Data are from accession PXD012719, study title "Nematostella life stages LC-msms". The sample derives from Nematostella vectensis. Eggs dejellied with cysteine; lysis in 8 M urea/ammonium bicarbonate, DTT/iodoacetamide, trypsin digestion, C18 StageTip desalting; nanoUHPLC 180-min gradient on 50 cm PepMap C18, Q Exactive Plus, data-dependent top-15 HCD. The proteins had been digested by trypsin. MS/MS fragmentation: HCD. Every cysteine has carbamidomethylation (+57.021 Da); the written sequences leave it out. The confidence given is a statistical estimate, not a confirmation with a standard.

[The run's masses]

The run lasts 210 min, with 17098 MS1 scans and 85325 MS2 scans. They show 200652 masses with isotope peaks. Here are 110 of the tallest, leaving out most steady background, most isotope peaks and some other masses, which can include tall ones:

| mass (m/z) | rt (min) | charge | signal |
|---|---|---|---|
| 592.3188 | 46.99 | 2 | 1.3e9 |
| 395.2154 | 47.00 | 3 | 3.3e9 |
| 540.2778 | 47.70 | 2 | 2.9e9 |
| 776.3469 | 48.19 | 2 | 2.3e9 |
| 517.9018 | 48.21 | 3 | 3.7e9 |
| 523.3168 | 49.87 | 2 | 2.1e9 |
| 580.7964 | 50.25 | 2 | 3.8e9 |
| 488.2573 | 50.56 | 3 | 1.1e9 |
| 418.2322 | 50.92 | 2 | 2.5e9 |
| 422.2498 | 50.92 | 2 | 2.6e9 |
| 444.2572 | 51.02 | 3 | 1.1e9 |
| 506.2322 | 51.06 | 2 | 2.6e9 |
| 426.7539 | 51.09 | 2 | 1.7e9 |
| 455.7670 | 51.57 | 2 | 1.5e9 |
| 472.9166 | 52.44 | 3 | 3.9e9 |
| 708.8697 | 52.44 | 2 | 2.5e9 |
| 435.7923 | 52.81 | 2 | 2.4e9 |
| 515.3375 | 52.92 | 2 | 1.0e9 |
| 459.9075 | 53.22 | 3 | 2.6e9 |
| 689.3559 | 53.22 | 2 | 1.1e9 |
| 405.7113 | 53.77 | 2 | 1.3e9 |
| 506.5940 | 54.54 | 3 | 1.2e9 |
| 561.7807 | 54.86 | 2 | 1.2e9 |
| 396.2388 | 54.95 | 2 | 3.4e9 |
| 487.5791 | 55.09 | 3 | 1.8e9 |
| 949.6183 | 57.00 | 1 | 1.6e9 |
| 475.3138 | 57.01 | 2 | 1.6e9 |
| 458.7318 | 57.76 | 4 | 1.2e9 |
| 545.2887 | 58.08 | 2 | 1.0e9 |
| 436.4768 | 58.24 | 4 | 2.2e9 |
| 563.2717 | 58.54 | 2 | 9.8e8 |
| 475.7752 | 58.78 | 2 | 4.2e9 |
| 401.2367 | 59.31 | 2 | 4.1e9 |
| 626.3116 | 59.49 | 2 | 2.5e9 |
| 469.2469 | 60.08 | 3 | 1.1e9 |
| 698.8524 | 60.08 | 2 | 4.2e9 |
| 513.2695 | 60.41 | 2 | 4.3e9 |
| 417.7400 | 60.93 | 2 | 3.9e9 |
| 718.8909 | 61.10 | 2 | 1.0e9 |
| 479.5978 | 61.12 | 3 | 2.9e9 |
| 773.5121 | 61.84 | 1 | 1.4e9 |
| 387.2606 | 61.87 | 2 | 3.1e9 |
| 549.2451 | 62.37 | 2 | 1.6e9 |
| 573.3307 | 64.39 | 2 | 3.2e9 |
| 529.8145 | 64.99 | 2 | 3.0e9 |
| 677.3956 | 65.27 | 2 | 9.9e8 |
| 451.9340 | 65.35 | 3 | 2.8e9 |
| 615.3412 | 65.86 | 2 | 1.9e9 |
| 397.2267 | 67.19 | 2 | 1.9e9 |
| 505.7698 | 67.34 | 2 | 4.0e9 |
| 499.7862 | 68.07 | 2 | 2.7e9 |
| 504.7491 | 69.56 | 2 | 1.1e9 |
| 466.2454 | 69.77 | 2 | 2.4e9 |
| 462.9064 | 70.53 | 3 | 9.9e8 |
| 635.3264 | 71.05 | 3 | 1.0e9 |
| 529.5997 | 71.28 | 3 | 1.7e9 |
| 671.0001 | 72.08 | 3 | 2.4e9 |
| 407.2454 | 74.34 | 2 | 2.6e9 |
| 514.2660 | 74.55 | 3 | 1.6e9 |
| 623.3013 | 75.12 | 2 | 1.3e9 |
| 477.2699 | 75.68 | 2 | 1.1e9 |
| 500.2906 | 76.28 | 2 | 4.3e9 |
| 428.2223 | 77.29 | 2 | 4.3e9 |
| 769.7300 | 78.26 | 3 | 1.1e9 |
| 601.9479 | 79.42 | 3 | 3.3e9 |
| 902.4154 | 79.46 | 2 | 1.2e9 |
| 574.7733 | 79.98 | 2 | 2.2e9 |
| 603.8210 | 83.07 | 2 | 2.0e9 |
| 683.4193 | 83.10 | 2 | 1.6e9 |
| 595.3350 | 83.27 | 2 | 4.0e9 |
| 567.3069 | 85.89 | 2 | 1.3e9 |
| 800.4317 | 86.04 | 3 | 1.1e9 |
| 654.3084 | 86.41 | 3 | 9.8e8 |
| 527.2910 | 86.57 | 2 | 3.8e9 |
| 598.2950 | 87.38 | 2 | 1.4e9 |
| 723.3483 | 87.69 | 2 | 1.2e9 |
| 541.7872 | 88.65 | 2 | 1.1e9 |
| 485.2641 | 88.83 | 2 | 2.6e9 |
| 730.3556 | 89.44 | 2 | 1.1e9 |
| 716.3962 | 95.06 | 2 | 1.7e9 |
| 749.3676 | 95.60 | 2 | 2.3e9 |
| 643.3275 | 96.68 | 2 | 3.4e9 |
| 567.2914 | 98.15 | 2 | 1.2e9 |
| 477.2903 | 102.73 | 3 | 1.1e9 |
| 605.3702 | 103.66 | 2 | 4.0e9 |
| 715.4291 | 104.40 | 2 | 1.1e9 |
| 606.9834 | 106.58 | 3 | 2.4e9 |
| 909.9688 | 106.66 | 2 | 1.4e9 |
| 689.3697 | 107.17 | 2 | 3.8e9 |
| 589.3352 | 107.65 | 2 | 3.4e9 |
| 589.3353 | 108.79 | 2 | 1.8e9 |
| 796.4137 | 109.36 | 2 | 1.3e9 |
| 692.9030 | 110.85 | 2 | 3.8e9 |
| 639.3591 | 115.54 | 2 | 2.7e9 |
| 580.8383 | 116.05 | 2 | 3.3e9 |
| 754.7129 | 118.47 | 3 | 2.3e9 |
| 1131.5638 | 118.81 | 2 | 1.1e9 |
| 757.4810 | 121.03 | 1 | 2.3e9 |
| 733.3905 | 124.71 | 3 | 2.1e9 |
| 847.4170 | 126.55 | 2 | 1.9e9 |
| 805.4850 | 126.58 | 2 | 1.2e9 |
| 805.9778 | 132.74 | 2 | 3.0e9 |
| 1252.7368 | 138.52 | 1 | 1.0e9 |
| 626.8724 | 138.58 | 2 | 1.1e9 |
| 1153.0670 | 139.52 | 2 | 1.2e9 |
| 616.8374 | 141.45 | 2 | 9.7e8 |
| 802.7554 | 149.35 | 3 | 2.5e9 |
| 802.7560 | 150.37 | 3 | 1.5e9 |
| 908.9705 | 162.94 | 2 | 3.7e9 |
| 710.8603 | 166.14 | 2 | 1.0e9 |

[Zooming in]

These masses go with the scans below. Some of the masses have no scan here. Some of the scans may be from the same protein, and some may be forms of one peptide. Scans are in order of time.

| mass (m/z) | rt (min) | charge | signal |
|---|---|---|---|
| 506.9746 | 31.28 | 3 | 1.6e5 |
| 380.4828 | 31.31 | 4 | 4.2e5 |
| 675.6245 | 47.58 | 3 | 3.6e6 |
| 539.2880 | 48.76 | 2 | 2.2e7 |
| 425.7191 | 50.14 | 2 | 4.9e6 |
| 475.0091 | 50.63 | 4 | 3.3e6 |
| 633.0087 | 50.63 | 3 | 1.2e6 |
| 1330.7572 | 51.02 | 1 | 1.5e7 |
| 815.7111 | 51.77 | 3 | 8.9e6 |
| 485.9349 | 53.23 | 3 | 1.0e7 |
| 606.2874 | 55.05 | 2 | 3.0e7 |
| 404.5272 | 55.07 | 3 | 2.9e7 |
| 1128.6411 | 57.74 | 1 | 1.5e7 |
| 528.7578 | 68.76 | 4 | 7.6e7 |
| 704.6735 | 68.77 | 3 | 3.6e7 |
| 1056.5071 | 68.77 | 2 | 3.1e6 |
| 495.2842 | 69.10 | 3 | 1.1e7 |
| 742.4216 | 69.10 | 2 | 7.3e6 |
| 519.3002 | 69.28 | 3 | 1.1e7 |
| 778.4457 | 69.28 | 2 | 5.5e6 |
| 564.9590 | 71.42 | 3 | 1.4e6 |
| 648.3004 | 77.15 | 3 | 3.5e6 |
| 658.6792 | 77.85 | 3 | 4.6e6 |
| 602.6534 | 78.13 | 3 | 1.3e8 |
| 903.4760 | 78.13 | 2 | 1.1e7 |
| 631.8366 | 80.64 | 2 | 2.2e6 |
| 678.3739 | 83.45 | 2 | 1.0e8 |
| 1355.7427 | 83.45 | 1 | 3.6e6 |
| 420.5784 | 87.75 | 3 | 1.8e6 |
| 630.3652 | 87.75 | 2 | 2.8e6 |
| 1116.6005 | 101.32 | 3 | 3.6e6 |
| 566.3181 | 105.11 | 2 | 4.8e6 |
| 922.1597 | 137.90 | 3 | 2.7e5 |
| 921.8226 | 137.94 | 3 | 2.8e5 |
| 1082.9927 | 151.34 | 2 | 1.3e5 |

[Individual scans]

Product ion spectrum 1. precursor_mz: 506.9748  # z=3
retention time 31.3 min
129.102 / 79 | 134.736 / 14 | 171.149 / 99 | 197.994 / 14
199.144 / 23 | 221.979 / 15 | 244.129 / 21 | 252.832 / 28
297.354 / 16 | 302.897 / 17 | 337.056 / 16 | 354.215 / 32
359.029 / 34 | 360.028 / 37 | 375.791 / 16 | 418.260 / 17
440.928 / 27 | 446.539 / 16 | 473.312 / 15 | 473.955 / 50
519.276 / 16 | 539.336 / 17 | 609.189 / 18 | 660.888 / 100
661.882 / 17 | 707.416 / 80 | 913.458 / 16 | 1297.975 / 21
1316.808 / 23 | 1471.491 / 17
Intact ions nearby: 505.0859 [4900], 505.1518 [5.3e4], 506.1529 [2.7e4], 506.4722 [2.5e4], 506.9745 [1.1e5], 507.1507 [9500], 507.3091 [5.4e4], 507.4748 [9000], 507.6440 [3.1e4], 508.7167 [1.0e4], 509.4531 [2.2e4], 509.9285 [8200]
Annotated peaks: 473.312 is y(4) | 707.416 is y(6) | 354.215 is y(6) 2+ | 418.260 is y(7) 2+ | 539.336 is y(9) 2+ | 660.888 is y(11) 2+ | 440.928 is y(11) 3+ | 473.955 is y(12) 3+ | 199.144 is b(2) | 129.102 is y(1)-H2O | 171.149 is a(2) | 244.129 is int(DK)
Sequence: VVDKNKKPHVQVK (highly likely)
Source protein: Endoplasmic reticulum chaperone BIP (NEMVEDRAFT_v1g216823, A7SSL5)

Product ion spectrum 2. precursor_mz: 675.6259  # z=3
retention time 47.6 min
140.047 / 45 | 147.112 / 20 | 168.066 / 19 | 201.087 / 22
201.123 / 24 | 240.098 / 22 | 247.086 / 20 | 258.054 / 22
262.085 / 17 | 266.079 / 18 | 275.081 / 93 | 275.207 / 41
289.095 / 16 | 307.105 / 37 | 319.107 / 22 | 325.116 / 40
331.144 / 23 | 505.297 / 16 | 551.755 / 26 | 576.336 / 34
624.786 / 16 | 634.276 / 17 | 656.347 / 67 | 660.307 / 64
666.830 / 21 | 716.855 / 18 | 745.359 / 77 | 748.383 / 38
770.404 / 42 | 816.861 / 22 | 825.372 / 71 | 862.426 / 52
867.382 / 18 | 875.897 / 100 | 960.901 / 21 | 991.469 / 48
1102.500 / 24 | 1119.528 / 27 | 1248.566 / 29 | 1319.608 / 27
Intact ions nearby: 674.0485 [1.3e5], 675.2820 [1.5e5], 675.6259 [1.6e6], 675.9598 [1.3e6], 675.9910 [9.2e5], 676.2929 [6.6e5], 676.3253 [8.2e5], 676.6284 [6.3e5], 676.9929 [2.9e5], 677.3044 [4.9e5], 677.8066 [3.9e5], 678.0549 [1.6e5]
Annotated peaks: 147.112 is y(1) | 275.207 is y(2) | 505.297 is y(4) | 576.336 is y(5) | 748.383 is y(7) | 862.426 is y(8) | 991.469 is y(9) | 1119.528 is y(10) | 1248.566 is y(11) | 624.786 is y(11) 2+ | 1319.608 is y(12) | 660.307 is y(12) 2+ | 716.855 is y(13) 2+ | 745.359 is y(14) 2+ | 825.372 is y(15) 2+ | 875.897 is y(16) 2+ | 275.081 is b(2) | 1102.500 is y(10)-NH3 | 551.755 is y(10)-NH3 2+ | 816.861 is y(15)-NH3 2+ | 867.382 is y(16)-NH3 2+ | 258.054 is b(2)-NH3 | 247.086 is a(2) | 201.087 is int(AE) | 262.085 is int(CT) | 319.107 is int(TCG) | 331.144 is int(CGL)
Sequence: NCTCGLAEQENGDATEKK (almost certain)
Source protein: Anamorsin homolog (v1g167244, A7S710)

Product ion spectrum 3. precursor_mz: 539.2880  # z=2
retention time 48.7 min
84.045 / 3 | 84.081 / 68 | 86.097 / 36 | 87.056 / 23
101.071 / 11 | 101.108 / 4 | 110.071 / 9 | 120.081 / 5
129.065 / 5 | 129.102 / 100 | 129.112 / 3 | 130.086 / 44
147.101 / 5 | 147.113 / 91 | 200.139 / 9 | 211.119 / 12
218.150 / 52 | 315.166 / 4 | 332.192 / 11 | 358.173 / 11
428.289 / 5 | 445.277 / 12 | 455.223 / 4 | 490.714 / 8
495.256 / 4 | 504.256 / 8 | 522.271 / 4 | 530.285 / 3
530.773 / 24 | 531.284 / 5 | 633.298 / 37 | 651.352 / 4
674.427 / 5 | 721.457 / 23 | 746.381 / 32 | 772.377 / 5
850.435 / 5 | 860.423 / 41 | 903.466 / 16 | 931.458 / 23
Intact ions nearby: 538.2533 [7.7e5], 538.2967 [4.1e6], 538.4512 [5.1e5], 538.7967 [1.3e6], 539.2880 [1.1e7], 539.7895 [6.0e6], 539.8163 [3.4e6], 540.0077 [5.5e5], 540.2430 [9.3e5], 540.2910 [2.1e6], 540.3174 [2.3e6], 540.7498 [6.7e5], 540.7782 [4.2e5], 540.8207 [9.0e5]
Annotated peaks: 147.113 is y(1) | 218.150 is y(2) | 332.192 is y(3) | 445.277 is y(4) | 850.435 is y(7) | 504.256 is b(4) | 633.298 is b(5) | 746.381 is b(6) | 860.423 is b(7) | 931.458 is b(8) | 129.102 is y(1)-H2O | 130.086 is y(1)-NH3 | 200.139 is y(2)-H2O | 315.166 is y(3)-NH3 | 495.256 is y(8)-NH3 2+ | 211.119 is b(2)-NH3 | 903.466 is a(8) | 530.285 is parent-H2O 2+ | 530.773 is parent-NH3 2+ | 84.045 is imm E-H2O | 84.081 is imm K-NH3 | 86.097 is imm L/I | 87.056 is imm N | 101.108 is imm K | 120.081 is imm F | 129.112 is imm R
Sequence: ARFEELNAK (almost certain)
Source protein: Endoplasmic reticulum chaperone BIP (NEMVEDRAFT_v1g216823, A7SSL5)

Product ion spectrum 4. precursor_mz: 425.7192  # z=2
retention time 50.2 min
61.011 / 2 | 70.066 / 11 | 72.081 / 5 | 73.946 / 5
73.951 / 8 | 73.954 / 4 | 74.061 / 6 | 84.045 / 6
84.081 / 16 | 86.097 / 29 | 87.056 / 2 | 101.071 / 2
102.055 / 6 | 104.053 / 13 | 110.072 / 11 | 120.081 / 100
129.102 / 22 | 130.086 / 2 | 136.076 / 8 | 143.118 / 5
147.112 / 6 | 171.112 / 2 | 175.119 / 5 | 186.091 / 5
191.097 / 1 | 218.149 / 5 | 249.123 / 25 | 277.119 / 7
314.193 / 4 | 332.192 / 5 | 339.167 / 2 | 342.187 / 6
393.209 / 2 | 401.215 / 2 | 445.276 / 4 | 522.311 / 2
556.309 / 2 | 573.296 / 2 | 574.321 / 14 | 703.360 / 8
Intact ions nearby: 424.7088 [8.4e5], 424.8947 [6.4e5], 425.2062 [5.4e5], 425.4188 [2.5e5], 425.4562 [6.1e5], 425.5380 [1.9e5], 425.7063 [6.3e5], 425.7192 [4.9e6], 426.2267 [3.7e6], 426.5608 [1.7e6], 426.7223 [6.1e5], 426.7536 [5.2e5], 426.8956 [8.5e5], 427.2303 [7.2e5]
Compared with scan 3, this peptide measures about 227.14 Da lighter. The peaks in common include scan 3's y(1), y(2), y(3) and y(4). Shifted by that mass: that scan's b(4) to 277.119 (b(2) here).
Annotated peaks: 147.112 is y(1) | 218.149 is y(2) | 332.192 is y(3) | 445.276 is y(4) | 574.321 is y(5) | 703.360 is y(6) | 277.119 is b(2) | 129.102 is y(1)-H2O | 130.086 is y(1)-NH3 | 556.309 is y(5)-H2O | 249.123 is a(2) | 84.045 is imm E-H2O | 84.081 is imm K-NH3 | 86.097 is imm L/I | 87.056 is imm N | 102.055 is imm E | 120.081 is imm F
Sequence: FEELNAK (almost certain)
Source protein: Endoplasmic reticulum chaperone BIP (NEMVEDRAFT_v1g216823, A7SSL5)

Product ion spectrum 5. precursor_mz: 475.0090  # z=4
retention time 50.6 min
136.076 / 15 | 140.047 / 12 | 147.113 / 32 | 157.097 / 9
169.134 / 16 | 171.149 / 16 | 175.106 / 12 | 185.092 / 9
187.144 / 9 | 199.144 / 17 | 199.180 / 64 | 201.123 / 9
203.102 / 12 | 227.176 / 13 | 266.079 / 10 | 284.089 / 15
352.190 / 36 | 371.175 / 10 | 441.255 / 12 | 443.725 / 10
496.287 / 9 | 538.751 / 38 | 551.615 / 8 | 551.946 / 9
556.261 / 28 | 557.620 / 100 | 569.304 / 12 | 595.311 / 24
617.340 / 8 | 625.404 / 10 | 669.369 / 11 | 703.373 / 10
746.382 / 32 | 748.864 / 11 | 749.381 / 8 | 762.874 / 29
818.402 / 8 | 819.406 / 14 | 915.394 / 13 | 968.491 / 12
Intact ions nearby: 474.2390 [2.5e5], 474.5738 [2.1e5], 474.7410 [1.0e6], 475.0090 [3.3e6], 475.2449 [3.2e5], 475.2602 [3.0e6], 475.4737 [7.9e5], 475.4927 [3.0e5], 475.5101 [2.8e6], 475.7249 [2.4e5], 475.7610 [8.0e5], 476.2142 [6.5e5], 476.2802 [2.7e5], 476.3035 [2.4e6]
Annotated peaks: 147.113 is y(1) | 703.373 is y(6) | 352.190 is y(6) 2+ | 818.402 is y(7) | 538.751 is y(10) 2+ | 557.620 is y(15) 3+ | 595.311 is y(16) 3+ | 227.176 is b(2) | 625.404 is b(5) | 199.180 is a(2) | 157.097 is int(VG) | 185.092 is int(SP) | 496.287 is int(LREP)
Sequence: LILREPVGSNDSRSPEK (highly likely)
Source protein: Anamorsin homolog (v1g167244, A7S710)

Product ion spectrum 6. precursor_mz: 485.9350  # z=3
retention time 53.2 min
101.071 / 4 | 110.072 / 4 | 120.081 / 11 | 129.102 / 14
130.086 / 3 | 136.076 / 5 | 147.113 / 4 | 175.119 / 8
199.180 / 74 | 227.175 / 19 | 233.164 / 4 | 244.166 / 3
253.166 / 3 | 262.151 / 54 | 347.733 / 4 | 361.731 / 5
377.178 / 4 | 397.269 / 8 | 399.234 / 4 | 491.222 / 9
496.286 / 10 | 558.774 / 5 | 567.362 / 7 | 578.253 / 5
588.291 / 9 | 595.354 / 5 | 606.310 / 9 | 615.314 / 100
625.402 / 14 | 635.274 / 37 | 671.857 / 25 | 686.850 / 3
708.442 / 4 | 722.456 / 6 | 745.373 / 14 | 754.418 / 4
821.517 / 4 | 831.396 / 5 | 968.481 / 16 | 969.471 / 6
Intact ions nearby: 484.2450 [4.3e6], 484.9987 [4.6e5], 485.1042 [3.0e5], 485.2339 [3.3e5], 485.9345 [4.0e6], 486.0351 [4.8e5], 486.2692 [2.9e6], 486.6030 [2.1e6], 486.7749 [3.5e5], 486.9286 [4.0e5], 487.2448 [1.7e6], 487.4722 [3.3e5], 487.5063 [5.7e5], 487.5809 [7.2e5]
Relative to scan 5, this peptide measures about 441.22 Da lighter. The peaks in common include that scan's b(2) and b(5). Shifted by that mass: scan 5's y(6) to 262.151 (y(2) here), y(7) to 377.178 (y(3) here).
Annotated peaks: 175.119 is y(1) | 262.151 is y(2) | 377.178 is y(3) | 491.222 is y(4) | 578.253 is y(5) | 635.274 is y(6) | 831.396 is y(8) | 558.774 is y(10) 2+ | 615.314 is y(11) 2+ | 671.857 is y(12) 2+ | 227.175 is b(2) | 625.402 is b(5) | 722.456 is b(6) | 361.731 is b(6) 2+ | 821.517 is b(7) | 606.310 is y(11)-H2O 2+ | 199.180 is a(2) | 399.234 is int(LRE) | 496.286 is int(LREP)
Sequence: LILREPVGSNDSR (almost certain)
Source protein: Anamorsin homolog (v1g167244, A7S710)

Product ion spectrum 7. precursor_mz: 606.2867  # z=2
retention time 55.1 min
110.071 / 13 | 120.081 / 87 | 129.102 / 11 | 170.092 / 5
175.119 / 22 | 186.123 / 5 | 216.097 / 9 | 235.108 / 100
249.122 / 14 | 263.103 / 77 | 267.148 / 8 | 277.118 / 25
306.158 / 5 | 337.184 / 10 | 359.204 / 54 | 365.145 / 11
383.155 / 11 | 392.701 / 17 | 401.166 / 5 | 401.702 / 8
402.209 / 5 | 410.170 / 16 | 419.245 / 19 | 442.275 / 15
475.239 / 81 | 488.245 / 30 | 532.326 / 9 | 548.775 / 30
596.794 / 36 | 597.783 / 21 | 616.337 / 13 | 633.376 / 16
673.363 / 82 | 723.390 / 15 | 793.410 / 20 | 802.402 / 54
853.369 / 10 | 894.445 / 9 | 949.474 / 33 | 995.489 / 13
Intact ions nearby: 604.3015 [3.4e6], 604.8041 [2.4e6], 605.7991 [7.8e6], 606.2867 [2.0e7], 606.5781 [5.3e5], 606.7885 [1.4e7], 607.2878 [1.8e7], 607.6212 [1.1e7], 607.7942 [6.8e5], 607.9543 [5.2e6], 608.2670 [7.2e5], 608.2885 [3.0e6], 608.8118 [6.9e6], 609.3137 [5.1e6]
Annotated peaks: 175.119 is y(1) | 359.204 is y(3) | 488.245 is y(4) | 616.337 is y(5) | 673.363 is y(6) | 337.184 is y(6) 2+ | 802.402 is y(7) | 401.702 is y(7) 2+ | 949.474 is y(8) | 475.239 is y(8) 2+ | 548.775 is y(9) 2+ | 263.103 is b(2) | 410.170 is b(3) | 853.369 is b(7) | 392.701 is y(7)-H2O 2+ | 235.108 is a(2) | 186.123 is int(GK) | 249.122 is int(FE-CO) | 277.118 is int(FE) | 120.081 is imm F
Sequence: DFFEGKEPSR (almost certain)
Source protein: Endoplasmic reticulum chaperone BIP (NEMVEDRAFT_v1g216823, A7SSL5)
Looks chimeric with: QSTTCTIIMR (2+, m/z 605.80): 216.097 is b(2) | 306.158 is y(2) | 419.245 is y(3) | 532.326 is y(4) | 633.376 is y(5) | 793.410 is y(6)

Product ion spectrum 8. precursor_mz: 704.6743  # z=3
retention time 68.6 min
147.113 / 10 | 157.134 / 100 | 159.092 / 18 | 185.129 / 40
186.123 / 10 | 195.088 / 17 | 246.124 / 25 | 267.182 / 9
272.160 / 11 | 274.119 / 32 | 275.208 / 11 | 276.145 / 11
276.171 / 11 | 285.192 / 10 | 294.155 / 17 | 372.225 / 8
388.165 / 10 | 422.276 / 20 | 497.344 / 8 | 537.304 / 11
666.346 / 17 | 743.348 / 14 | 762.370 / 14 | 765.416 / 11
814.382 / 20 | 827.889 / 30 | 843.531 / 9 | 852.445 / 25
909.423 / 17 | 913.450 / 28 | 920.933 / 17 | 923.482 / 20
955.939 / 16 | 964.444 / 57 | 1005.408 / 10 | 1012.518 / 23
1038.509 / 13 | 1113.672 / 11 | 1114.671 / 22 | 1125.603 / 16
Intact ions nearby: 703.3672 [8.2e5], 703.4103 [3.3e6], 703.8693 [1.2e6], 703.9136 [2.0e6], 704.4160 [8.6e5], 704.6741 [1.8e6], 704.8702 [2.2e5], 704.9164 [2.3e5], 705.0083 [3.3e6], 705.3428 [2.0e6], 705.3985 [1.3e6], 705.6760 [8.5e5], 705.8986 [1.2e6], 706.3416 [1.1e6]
Annotated peaks: 147.113 is y(1) | 275.208 is y(2) | 422.276 is y(3) | 537.304 is y(4) | 666.346 is y(5) | 765.416 is y(6) | 852.445 is y(7) | 923.482 is y(8) | 1038.509 is y(9) | 762.370 is y(13) 2+ | 827.889 is y(14) 2+ | 920.933 is y(15) 2+ | 964.444 is y(16) 2+ | 185.129 is b(2) | 272.160 is b(3) | 955.939 is y(16)-NH3 2+ | 157.134 is a(2) | 246.124 is int(SW-CO) | 274.119 is int(SW) | 276.171 is int(FK) | 159.092 is imm W
Sequence: AISWMDKNQDASVEDFKK (almost certain)
Source protein: Endoplasmic reticulum chaperone BIP (NEMVEDRAFT_v1g216823, A7SSL5)

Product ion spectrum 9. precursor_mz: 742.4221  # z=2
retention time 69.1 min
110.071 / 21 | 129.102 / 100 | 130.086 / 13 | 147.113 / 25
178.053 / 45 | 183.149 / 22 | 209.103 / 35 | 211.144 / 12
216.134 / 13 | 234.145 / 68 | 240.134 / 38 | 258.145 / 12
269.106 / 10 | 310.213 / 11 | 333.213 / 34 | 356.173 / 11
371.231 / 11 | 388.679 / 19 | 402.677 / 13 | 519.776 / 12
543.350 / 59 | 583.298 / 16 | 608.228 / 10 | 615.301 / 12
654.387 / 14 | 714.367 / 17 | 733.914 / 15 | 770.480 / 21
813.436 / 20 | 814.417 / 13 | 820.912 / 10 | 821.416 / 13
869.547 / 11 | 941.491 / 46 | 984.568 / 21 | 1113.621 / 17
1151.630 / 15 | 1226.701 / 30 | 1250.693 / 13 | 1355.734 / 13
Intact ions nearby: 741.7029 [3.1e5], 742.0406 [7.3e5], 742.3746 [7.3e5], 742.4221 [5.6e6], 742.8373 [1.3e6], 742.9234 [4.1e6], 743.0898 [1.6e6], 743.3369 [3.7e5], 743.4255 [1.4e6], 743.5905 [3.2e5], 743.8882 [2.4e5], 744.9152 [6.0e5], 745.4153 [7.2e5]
Annotated peaks: 147.113 is y(1) | 234.145 is y(2) | 333.213 is y(3) | 543.350 is y(5) | 770.480 is y(7) | 869.547 is y(8) | 984.568 is y(9) | 1113.621 is y(10) | 1226.701 is y(11) | 1355.734 is y(12) | 258.145 is b(2) | 371.231 is b(3) | 615.301 is b(5) | 714.367 is b(6) | 813.436 is b(7) | 941.491 is b(8) | 519.776 is b(9) 2+ | 1151.630 is b(10) | 1250.693 is b(11) | 129.102 is y(1)-H2O | 130.086 is y(1)-NH3 | 216.134 is y(2)-H2O | 654.387 is y(6)-NH3 | 240.134 is b(2)-H2O | 733.914 is parent-NH3 2+ | 183.149 is int(PI-CO) | 211.144 is int(PI) | 310.213 is int(PIV)
Sequence: KELEDVVQPIVSK (almost certain)
Source protein: Endoplasmic reticulum chaperone BIP (NEMVEDRAFT_v1g216823, A7SSL5)

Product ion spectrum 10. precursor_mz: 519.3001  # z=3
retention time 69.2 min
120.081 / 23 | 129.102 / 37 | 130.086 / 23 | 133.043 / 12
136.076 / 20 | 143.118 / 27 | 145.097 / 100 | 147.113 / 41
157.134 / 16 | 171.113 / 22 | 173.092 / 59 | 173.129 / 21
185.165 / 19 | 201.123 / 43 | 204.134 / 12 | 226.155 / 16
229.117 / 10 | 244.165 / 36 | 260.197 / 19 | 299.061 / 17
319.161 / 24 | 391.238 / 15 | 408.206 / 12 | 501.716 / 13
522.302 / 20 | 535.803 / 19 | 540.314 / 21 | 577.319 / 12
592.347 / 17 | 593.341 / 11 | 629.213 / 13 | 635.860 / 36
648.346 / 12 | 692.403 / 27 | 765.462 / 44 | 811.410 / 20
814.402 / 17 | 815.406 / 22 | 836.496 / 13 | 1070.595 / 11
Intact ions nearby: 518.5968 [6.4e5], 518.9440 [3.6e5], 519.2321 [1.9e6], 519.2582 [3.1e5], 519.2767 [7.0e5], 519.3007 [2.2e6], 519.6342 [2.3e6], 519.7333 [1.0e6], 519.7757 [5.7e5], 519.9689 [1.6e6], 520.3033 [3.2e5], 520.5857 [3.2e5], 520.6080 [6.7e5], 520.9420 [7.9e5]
Annotated peaks: 147.113 is y(1) | 244.165 is y(2) | 540.314 is y(5) | 765.462 is y(7) | 836.496 is y(8) | 1070.595 is y(10) | 535.803 is y(10) 2+ | 592.347 is y(11) 2+ | 635.860 is y(12) 2+ | 692.403 is y(13) 2+ | 173.092 is b(2) | 129.102 is y(1)-H2O | 130.086 is y(1)-NH3 | 226.155 is y(2)-H2O | 145.097 is a(2) | 173.129 is int(LS-CO) | 201.123 is int(LS) | 522.302 is int(PKPAQ) | 120.081 is imm F
Sequence: TALSLSFAPKPAQPK (almost certain)
Source protein: Anamorsin homolog (v1g167244, A7S710)

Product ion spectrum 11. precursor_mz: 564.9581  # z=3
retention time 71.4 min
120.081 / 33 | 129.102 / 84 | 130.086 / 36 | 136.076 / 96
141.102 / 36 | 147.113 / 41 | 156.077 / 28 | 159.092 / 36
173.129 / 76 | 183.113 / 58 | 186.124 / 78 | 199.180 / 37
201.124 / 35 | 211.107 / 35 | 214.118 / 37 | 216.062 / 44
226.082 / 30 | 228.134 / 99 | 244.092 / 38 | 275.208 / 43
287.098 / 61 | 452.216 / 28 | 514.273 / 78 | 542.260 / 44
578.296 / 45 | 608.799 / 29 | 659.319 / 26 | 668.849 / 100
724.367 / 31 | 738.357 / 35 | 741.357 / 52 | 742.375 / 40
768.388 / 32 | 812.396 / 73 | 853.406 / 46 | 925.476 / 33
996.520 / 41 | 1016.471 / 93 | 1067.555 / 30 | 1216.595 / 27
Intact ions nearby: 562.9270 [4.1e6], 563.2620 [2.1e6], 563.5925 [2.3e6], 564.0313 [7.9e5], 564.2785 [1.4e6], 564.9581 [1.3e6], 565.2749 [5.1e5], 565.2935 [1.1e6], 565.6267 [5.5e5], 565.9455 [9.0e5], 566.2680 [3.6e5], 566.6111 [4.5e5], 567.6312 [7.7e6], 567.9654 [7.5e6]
Annotated peaks: 147.113 is y(1) | 275.208 is y(2) | 578.296 is y(5) | 741.357 is y(6) | 812.396 is y(7) | 925.476 is y(8) | 996.520 is y(9) | 1067.555 is y(10) | 668.849 is y(13) 2+ | 228.134 is b(2) | 768.388 is b(8) | 129.102 is y(1)-H2O | 130.086 is y(1)-NH3 | 724.367 is y(14)-H2O 2+ | 211.107 is b(2)-NH3 | 214.118 is int(AAA) | 226.082 is int(NE-H2O) | 244.092 is int(NE) | 136.076 is imm Y
Sequence: INEPTAAAIAYGMDKK (almost certain)
Source protein: Endoplasmic reticulum chaperone BIP (NEMVEDRAFT_v1g216823, A7SSL5)

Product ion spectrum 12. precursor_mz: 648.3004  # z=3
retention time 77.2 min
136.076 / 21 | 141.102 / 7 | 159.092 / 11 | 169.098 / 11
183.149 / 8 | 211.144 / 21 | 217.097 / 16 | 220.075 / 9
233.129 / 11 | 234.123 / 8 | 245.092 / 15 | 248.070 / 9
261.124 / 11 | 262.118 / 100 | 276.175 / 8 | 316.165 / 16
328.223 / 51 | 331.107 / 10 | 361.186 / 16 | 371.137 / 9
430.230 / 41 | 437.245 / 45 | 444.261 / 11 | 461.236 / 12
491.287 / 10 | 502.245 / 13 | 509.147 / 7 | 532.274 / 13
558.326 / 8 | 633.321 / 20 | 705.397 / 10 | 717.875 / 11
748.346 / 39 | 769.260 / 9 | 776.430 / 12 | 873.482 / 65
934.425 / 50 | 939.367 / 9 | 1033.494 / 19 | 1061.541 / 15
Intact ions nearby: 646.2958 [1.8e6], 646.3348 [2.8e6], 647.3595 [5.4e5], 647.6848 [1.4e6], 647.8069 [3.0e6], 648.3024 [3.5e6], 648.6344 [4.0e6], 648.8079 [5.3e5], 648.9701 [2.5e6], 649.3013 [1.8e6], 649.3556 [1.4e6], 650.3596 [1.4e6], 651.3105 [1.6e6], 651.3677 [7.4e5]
Annotated peaks: 430.230 is y(4) | 558.326 is y(5) | 705.397 is y(6) | 776.430 is y(7) | 873.482 is y(8) | 437.245 is y(8) 2+ | 1061.541 is y(10) | 717.875 is y(13) 2+ | 248.070 is b(2) | 509.147 is b(4) | 769.260 is b(6) | 939.367 is b(8) | 331.107 is b(3)-H2O | 220.075 is a(2) | 316.165 is int(PAF) | 444.261 is int(PAFK) | 136.076 is imm Y
Sequence: CSTCPYLGMPAFKPGEK (almost certain)
Source protein: Anamorsin homolog (v1g167244, A7S710)
Looks chimeric with: FNVWDTAGQEK (2+, m/z 647.81): 262.118 is b(2) | 361.186 is b(3) | 461.236 is y(4) | 532.274 is y(5) | 633.321 is y(6) | 748.346 is y(7) | 934.425 is y(8) | 1033.494 is y(9)

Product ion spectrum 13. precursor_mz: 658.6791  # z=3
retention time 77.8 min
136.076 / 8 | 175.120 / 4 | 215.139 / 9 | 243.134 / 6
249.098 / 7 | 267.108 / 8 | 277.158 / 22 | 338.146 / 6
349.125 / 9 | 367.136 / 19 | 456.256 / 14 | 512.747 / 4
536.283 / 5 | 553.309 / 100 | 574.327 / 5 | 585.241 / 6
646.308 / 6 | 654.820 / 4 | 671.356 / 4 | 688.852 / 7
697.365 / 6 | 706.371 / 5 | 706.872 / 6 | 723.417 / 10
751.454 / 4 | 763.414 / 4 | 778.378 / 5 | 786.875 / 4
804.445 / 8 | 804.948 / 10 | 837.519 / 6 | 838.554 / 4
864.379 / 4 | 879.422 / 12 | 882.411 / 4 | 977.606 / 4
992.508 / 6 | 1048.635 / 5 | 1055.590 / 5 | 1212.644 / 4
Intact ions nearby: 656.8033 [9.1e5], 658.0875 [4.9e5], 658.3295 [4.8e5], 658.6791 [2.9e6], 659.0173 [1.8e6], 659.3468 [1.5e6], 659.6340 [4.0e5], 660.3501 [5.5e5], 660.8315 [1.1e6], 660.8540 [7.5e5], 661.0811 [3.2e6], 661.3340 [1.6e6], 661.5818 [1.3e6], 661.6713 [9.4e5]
Annotated peaks: 175.120 is y(1) | 456.256 is y(4) | 553.309 is y(5) | 277.158 is y(5) 2+ | 723.417 is y(7) | 1212.644 is y(11) | 804.445 is y(15) 2+ | 367.136 is b(3) | 512.747 is b(9) 2+ | 654.820 is b(12) 2+ | 536.283 is y(5)-NH3 | 349.125 is b(3)-H2O | 646.308 is b(12)-NH3 2+ | 804.948 is y(15) 2+ M+1
Sequence: DNHPLGKFDLNGIPP[+15.9949]APR (less likely) or DNHPLGKFDLNGIPPAP[+15.9949]R (less likely)
The peaks do not settle the modification site.
Source protein: Endoplasmic reticulum chaperone BIP (NEMVEDRAFT_v1g216823, A7SSL5), if the peptide is right

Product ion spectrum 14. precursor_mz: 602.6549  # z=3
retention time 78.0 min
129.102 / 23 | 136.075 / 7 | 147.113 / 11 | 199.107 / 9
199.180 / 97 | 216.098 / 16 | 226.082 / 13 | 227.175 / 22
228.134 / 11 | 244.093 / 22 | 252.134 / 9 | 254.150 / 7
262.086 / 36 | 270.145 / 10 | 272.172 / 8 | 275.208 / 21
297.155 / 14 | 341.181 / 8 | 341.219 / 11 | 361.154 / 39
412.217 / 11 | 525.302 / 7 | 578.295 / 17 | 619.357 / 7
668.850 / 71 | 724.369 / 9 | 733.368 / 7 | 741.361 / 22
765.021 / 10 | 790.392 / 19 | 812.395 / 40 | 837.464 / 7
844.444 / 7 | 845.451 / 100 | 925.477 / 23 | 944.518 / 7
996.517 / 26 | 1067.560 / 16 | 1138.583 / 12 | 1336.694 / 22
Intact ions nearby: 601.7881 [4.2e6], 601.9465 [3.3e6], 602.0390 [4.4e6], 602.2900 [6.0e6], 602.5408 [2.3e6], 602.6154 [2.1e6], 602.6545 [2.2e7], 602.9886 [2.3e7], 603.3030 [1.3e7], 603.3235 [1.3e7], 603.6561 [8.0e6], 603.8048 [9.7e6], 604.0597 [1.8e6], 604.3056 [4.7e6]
Against scan 11, this peptide measures about 113.09 Da heavier. The peaks in common include scan 11's y(2), y(5), y(6), y(7), y(8), y(9), y(10) and y(13) 2+. Shifted by that mass: scan 11's b(2) to 341.219 (b(3) here).
Annotated peaks: 147.113 is y(1) | 275.208 is y(2) | 578.295 is y(5) | 741.361 is y(6) | 812.395 is y(7) | 925.477 is y(8) | 996.517 is y(9) | 1067.560 is y(10) | 1138.583 is y(11) | 1336.694 is y(13) | 668.850 is y(13) 2+ | 733.368 is y(14) 2+ | 790.392 is y(15) 2+ | 227.175 is b(2) | 341.219 is b(3) | 129.102 is y(1)-H2O | 252.134 is y(4)-H2O 2+ | 724.369 is y(14)-H2O 2+ | 199.180 is a(2) | 199.107 is int(PT) | 216.098 is int(NE-CO) | 226.082 is int(NE-H2O) | 228.134 is int(IN) | 244.093 is int(NE) | 270.145 is int(PTA) | 341.181 is int(PTAA) | 412.217 is int(PTAAA) | 525.302 is int(PTAAAI) | 136.075 is imm Y
Sequence: IINEPTAAAIAYGMDKK (almost certain)
Source protein: Endoplasmic reticulum chaperone BIP (NEMVEDRAFT_v1g216823, A7SSL5)
Looks chimeric with: M[+15.9949]NVPESFLPR (2+, m/z 603.30): 262.086 is b(2) | 272.172 is y(2) | 361.154 is b(3) | 619.357 is y(5) | 845.451 is y(7) | 944.518 is y(8)

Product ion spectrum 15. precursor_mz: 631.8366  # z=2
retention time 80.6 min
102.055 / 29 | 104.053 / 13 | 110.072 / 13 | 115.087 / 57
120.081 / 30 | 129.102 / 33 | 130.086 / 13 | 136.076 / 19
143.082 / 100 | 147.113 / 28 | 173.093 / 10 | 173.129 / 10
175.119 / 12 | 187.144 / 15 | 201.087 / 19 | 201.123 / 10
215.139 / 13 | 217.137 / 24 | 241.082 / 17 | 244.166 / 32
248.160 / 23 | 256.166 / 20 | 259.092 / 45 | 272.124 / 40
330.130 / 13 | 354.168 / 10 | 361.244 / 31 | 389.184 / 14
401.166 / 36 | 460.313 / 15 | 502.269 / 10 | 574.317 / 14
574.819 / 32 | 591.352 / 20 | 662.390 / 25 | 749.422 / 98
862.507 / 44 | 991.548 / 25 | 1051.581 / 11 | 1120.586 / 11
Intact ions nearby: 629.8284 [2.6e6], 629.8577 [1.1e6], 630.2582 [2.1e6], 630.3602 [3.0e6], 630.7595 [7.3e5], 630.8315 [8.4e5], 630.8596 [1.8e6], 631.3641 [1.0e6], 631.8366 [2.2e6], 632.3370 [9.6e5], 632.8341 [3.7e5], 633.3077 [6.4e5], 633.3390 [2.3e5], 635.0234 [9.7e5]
Annotated peaks: 147.113 is y(1) | 248.160 is y(2) | 361.244 is y(3) | 460.313 is y(4) | 591.352 is y(5) | 662.390 is y(6) | 749.422 is y(7) | 862.507 is y(8) | 991.548 is y(9) | 1120.586 is y(10) | 143.082 is b(2) | 272.124 is b(3) | 401.166 is b(4) | 129.102 is y(1)-H2O | 130.086 is y(1)-NH3 | 115.087 is a(2) | 173.093 is int(AE-CO) | 173.129 is int(IS-CO) | 187.144 is int(LT-CO) | 201.087 is int(AE) | 201.123 is int(IS) | 215.139 is int(LT) | 241.082 is int(EE-H2O) | 259.092 is int(EE) | 330.130 is int(AEE) | 389.184 is int(SAMV) | 102.055 is imm E | 104.053 is imm M
Sequence: AAEEISAMVLTK (almost certain)
Source protein: Endoplasmic reticulum chaperone BIP (NEMVEDRAFT_v1g216823, A7SSL5)

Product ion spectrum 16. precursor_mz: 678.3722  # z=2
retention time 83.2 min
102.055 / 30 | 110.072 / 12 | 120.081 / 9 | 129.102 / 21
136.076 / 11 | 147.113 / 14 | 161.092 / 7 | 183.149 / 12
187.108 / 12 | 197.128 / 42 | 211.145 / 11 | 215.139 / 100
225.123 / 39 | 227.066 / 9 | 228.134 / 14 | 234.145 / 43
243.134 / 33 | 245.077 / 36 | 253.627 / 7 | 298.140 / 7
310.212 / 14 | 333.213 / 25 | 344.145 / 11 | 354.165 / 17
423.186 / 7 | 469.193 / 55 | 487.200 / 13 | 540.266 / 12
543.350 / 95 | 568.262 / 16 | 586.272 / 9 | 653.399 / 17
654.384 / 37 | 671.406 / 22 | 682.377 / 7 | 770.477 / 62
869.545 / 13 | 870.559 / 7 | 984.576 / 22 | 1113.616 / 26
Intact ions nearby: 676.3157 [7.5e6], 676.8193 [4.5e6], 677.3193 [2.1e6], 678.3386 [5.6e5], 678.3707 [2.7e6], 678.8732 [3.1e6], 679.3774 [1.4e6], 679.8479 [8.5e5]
Relative to scan 9, the neutral mass is about 128.10 Da lighter. The peaks in common include that scan's y(1), y(2), y(3), y(5), y(7), y(8), y(9) and y(10). Shifted by that mass: that scan's b(3) to 243.134 (b(2) here), b(5) to 487.200 (b(4) here), b(6) to 586.272 (b(5) here).
Annotated peaks: 147.113 is y(1) | 234.145 is y(2) | 333.213 is y(3) | 543.350 is y(5) | 671.406 is y(6) | 770.477 is y(7) | 869.545 is y(8) | 984.576 is y(9) | 1113.616 is y(10) | 243.134 is b(2) | 487.200 is b(4) | 586.272 is b(5) | 129.102 is y(1)-H2O | 653.399 is y(6)-H2O | 654.384 is y(6)-NH3 | 225.123 is b(2)-H2O | 354.165 is b(3)-H2O | 469.193 is b(4)-H2O | 568.262 is b(5)-H2O | 102.055 is a(1) | 215.139 is a(2) | 183.149 is int(PI-CO) | 187.108 is int(VS) | 211.145 is int(PI) | 227.066 is int(ED-H2O) | 228.134 is int(VQ) | 245.077 is int(ED) | 310.212 is int(PIV) | 344.145 is int(EDV)
Sequence: ELEDVVQPIVSK (almost certain)
Source protein: Endoplasmic reticulum chaperone BIP (NEMVEDRAFT_v1g216823, A7SSL5)

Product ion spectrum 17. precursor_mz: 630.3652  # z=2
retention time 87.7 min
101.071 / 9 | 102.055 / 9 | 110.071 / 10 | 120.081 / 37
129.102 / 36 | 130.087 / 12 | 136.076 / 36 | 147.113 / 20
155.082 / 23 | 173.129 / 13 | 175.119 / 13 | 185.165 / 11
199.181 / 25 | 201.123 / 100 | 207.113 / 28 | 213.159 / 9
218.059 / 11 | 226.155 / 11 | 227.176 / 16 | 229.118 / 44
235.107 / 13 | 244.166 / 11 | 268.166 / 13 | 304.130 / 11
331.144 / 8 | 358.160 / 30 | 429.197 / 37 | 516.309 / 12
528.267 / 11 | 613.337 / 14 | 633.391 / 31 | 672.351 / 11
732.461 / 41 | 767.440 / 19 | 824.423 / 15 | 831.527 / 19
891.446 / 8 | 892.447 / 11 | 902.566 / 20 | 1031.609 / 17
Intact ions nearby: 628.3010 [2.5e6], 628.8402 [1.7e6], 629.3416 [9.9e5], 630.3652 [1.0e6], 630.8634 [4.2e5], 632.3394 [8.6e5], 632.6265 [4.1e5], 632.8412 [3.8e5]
Annotated peaks: 147.113 is y(1) | 633.391 is y(6) | 732.461 is y(7) | 831.527 is y(8) | 902.566 is y(9) | 1031.609 is y(10) | 516.309 is y(10) 2+ | 229.118 is b(2) | 358.160 is b(3) | 429.197 is b(4) | 528.267 is b(5) | 129.102 is y(1)-H2O | 130.087 is y(1)-NH3 | 201.123 is a(2) | 102.055 is imm E
Sequence: DIEAVVGSLTKK (almost certain)
Source protein: Anamorsin homolog (v1g167244, A7S710)

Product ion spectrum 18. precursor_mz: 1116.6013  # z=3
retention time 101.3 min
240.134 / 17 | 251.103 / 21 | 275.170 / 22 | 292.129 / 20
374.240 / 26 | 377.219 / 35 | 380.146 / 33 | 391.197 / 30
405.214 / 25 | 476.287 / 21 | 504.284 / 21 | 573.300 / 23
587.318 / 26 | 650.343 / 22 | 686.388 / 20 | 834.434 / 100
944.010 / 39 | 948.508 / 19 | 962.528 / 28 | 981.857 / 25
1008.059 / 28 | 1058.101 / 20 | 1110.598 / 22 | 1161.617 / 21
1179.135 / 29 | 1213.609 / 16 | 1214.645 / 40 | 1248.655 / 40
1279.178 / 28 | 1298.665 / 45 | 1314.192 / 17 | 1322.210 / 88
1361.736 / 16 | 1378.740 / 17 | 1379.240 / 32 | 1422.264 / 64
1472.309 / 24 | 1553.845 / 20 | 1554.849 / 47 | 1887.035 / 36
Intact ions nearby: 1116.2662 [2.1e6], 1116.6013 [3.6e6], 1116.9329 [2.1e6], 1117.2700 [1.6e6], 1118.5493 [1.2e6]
Annotated peaks: 275.170 is y(3) | 374.240 is y(4) | 650.343 is y(6) | 834.434 is y(8) | 962.528 is y(9) | 1161.617 is y(11) | 1248.655 is y(12) | 1361.736 is y(13) | 1887.035 is y(18) | 944.010 is y(18) 2+ | 1008.059 is y(19) 2+ | 1179.135 is y(22) 2+ | 1214.645 is y(23) 2+ | 1322.210 is y(25) 2+ | 1378.740 is y(26) 2+ | 1422.264 is y(27) 2+ | 405.214 is b(4) | 504.284 is b(5) | 240.134 is b(3)-H2O | 573.300 is b(6)-H2O | 686.388 is b(7)-H2O | 377.219 is a(4) | 476.287 is a(5) | 1110.598 is parent-NH3 3+ | 292.129 is int(SGF) | 391.197 is int(SGFV) | 1379.240 is y(26) 2+ M+1
Sequence: LSGFVSISQANEVKPSIVEISAQKPSFEVGAK selected as M+1 (almost certain)
Source protein: Anamorsin homolog (v1g167244, A7S710)

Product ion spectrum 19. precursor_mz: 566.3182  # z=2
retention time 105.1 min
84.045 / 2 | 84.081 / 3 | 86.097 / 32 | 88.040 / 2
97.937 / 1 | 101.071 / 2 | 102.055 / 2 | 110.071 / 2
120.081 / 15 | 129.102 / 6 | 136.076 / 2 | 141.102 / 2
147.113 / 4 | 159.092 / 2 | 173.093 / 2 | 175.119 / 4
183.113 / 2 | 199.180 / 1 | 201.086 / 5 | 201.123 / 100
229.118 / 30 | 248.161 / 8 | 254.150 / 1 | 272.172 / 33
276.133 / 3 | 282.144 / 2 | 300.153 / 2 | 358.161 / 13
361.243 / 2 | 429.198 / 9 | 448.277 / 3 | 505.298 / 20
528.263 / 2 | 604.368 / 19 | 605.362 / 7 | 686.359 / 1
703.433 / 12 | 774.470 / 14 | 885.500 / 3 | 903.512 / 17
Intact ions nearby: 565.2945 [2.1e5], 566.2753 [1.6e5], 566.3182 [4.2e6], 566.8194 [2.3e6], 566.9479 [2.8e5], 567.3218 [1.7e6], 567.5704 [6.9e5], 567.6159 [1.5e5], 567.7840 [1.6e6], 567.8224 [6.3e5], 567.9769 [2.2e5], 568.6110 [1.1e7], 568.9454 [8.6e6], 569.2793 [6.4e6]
Relative to scan 17, the neutral mass is about 128.09 Da lighter. The peaks in common include scan 17's b(2), b(3), b(4), b(5) and y(1). Moved by the same mass: that scan's y(6) to 505.298 (y(5) here), y(7) to 604.368 (y(6) here), y(8) to 703.433 (y(7) here), y(9) to 774.470 (y(8) here), y(10) to 903.512 (y(9) here).
Annotated peaks: 147.113 is y(1) | 248.161 is y(2) | 361.243 is y(3) | 448.277 is y(4) | 505.298 is y(5) | 604.368 is y(6) | 703.433 is y(7) | 774.470 is y(8) | 903.512 is y(9) | 229.118 is b(2) | 358.161 is b(3) | 429.198 is b(4) | 528.263 is b(5) | 129.102 is y(1)-H2O | 885.500 is y(9)-H2O | 88.040 is a(1) | 201.123 is a(2) | 173.093 is int(EA-CO) | 201.086 is int(EA) | 282.144 is int(EAV-H2O) | 300.153 is int(EAV) | 84.045 is imm E-H2O | 84.081 is imm K-NH3 | 86.097 is imm L/I | 102.055 is imm E
Sequence: DIEAVVGSLTK (almost certain)
Source protein: Anamorsin homolog (v1g167244, A7S710)

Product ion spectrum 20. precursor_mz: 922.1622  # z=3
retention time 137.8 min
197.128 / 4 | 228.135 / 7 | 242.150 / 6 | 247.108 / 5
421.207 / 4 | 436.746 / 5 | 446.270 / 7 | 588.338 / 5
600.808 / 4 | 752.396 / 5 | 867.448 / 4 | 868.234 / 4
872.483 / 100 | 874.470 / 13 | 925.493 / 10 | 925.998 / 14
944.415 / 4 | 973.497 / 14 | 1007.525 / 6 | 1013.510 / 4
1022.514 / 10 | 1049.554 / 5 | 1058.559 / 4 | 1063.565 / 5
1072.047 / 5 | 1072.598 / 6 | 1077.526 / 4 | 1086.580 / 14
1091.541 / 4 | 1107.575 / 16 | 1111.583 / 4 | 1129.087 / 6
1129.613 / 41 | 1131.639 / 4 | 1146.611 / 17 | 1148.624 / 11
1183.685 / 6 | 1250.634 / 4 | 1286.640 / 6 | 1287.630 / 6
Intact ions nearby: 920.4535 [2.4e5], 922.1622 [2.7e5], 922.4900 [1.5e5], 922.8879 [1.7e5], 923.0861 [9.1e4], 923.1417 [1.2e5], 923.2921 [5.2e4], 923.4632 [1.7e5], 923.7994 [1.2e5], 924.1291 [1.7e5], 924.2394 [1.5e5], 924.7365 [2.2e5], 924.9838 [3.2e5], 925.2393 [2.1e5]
Annotated peaks: 446.270 is y(4) | 872.483 is y(8) | 436.746 is y(8) 2+ | 1072.598 is y(10) | 1129.613 is y(11) | 421.207 is b(4) | 973.497 is b(9) | 1086.580 is b(10) | 197.128 is int(VP) | 228.135 is int(NI)
Sequence: YGISPENIVLYGQSIGTVPTIDLASR selected as M+1 (highly likely)
Source protein: palmitoyl-protein hydrolase (NEMVEDRAFT_v1g181382, A7RS48)

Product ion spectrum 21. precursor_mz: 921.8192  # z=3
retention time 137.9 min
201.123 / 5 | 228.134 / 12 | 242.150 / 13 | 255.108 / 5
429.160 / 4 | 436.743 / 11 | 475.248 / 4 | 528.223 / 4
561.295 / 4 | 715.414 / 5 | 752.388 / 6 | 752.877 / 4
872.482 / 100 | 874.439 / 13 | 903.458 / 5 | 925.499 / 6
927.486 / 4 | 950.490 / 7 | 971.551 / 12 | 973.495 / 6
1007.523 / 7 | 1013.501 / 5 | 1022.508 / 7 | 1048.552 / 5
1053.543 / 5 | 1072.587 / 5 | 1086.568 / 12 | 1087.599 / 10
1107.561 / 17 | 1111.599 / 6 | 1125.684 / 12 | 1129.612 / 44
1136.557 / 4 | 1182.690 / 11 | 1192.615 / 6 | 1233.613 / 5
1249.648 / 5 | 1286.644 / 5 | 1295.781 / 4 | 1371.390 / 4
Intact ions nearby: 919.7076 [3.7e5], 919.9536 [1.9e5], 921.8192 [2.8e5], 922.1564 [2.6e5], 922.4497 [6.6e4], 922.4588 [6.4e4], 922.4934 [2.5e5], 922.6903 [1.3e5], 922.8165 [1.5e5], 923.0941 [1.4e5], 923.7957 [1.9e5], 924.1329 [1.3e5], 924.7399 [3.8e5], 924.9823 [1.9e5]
Annotated peaks: 561.295 is y(5) | 872.482 is y(8) | 436.743 is y(8) 2+ | 971.551 is y(9) | 1072.587 is y(10) | 1129.612 is y(11) | 874.439 is b(8) | 973.495 is b(9) | 1086.568 is b(10) | 1249.648 is b(11) | 1111.599 is y(11)-H2O | 201.123 is int(IS) | 228.134 is int(NI)
Sequence: YGISPENIVLYGQSIGTVPTIDLASR (highly likely)
Source protein: palmitoyl-protein hydrolase (NEMVEDRAFT_v1g181382, A7RS48)

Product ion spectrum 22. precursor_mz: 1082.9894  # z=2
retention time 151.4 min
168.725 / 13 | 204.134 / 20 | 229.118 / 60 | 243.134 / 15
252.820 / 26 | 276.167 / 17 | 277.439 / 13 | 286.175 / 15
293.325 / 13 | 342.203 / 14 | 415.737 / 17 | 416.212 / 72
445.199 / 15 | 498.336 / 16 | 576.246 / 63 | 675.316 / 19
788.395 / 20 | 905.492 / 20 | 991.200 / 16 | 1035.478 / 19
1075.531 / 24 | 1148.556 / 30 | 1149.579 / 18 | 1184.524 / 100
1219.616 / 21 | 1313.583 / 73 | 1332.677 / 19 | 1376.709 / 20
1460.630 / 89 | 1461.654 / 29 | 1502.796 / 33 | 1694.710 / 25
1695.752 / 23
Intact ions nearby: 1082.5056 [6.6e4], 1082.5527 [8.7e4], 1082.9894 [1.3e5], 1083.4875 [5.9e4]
Annotated peaks: 276.167 is y(2) | 1184.524 is y(10) | 1313.583 is y(11) | 1460.630 is y(12) | 1694.710 is y(14) | 229.118 is b(2) | 342.203 is b(3)
Sequence: VEIESFFEGEDFSEMLTR (highly likely)
Source protein: Endoplasmic reticulum chaperone BIP (NEMVEDRAFT_v1g216823, A7SSL5)

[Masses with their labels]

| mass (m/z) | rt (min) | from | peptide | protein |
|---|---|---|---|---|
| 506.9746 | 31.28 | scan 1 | VVDKNKKPHVQVK | Endoplasmic reticulum chaperone BIP (A7SSL5) |
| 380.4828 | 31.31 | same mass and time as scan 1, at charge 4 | VVDKNKKPHVQVK | Endoplasmic reticulum chaperone BIP (A7SSL5) |
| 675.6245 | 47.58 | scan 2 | NCTCGLAEQENGDATEKK | v1g167244 |
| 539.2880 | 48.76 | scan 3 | ARFEELNAK | Endoplasmic reticulum chaperone BIP (A7SSL5) |
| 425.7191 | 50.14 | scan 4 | FEELNAK | Endoplasmic reticulum chaperone BIP (A7SSL5) |
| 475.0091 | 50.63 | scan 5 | LILREPVGSNDSRSPEK | v1g167244 |
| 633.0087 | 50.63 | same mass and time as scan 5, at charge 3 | LILREPVGSNDSRSPEK | v1g167244 |
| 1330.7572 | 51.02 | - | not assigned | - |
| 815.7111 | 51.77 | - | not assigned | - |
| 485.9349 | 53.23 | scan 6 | LILREPVGSNDSR | v1g167244 |
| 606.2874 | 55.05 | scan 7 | DFFEGKEPSR | Endoplasmic reticulum chaperone BIP (A7SSL5) |
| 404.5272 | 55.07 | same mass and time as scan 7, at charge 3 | DFFEGKEPSR | Endoplasmic reticulum chaperone BIP (A7SSL5) |
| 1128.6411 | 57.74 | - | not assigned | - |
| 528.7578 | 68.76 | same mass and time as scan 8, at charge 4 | AISWMDKNQDASVEDFKK | Endoplasmic reticulum chaperone BIP (A7SSL5) |
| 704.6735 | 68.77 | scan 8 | AISWMDKNQDASVEDFKK | Endoplasmic reticulum chaperone BIP (A7SSL5) |
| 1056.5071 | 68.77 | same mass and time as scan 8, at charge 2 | AISWMDKNQDASVEDFKK | Endoplasmic reticulum chaperone BIP (A7SSL5) |
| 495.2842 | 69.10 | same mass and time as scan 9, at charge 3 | KELEDVVQPIVSK | Endoplasmic reticulum chaperone BIP (A7SSL5) |
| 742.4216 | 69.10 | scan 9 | KELEDVVQPIVSK | Endoplasmic reticulum chaperone BIP (A7SSL5) |
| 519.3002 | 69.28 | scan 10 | TALSLSFAPKPAQPK | v1g167244 |
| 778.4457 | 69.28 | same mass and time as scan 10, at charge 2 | TALSLSFAPKPAQPK | v1g167244 |
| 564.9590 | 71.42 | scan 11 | INEPTAAAIAYGMDKK | Endoplasmic reticulum chaperone BIP (A7SSL5) |
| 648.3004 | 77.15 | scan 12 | CSTCPYLGMPAFKPGEK | v1g167244 |
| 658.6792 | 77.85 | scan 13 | DNHPLGKFDLNGIPP[+15.9949]APR (only a guess) | Endoplasmic reticulum chaperone BIP (A7SSL5), if the peptide is right |
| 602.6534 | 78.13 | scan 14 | IINEPTAAAIAYGMDKK | Endoplasmic reticulum chaperone BIP (A7SSL5) |
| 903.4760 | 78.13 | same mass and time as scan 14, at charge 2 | IINEPTAAAIAYGMDKK | Endoplasmic reticulum chaperone BIP (A7SSL5) |
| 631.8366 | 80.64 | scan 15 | AAEEISAMVLTK | Endoplasmic reticulum chaperone BIP (A7SSL5) |
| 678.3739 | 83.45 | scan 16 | ELEDVVQPIVSK | Endoplasmic reticulum chaperone BIP (A7SSL5) |
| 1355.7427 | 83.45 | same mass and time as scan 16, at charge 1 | ELEDVVQPIVSK | Endoplasmic reticulum chaperone BIP (A7SSL5) |
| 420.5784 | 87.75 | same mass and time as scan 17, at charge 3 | DIEAVVGSLTKK | v1g167244 |
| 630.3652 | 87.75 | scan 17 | DIEAVVGSLTKK | v1g167244 |
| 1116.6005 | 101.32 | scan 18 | LSGFVSISQANEVKPSIVEISAQKPSFEVGAK selected as M+1 | v1g167244 |
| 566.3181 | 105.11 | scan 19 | DIEAVVGSLTK | v1g167244 |
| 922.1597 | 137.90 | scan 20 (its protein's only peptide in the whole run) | YGISPENIVLYGQSIGTVPTIDLASR selected as M+1 | palmitoyl-protein hydrolase (A7RS48) (rests on one peptide) |
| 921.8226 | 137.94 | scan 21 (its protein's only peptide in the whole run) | YGISPENIVLYGQSIGTVPTIDLASR | palmitoyl-protein hydrolase (A7RS48) (rests on one peptide) |
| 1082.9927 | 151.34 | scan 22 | VEIESFFEGEDFSEMLTR | Endoplasmic reticulum chaperone BIP (A7SSL5) |

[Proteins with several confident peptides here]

- Scans 1, 3, 4, 7, 8, 9, 11, 14, 15, 16 and 22: 11 peptides of Endoplasmic reticulum chaperone BIP (NEMVEDRAFT_v1g216823, A7SSL5). These scans cover residues 124-136, 145-156, 202-218, 311-337, 381-390, 605-622 and 625-637 of its 669 residues. Scan 13 may belong here too.
- Scans 2, 5, 6, 10, 12, 17, 18 and 19: 8 peptides of Anamorsin homolog (v1g167244, A7S710). These scans cover residues 23-34, 92-108, 115-161, 220-237 and 254-270 of its 282 residues.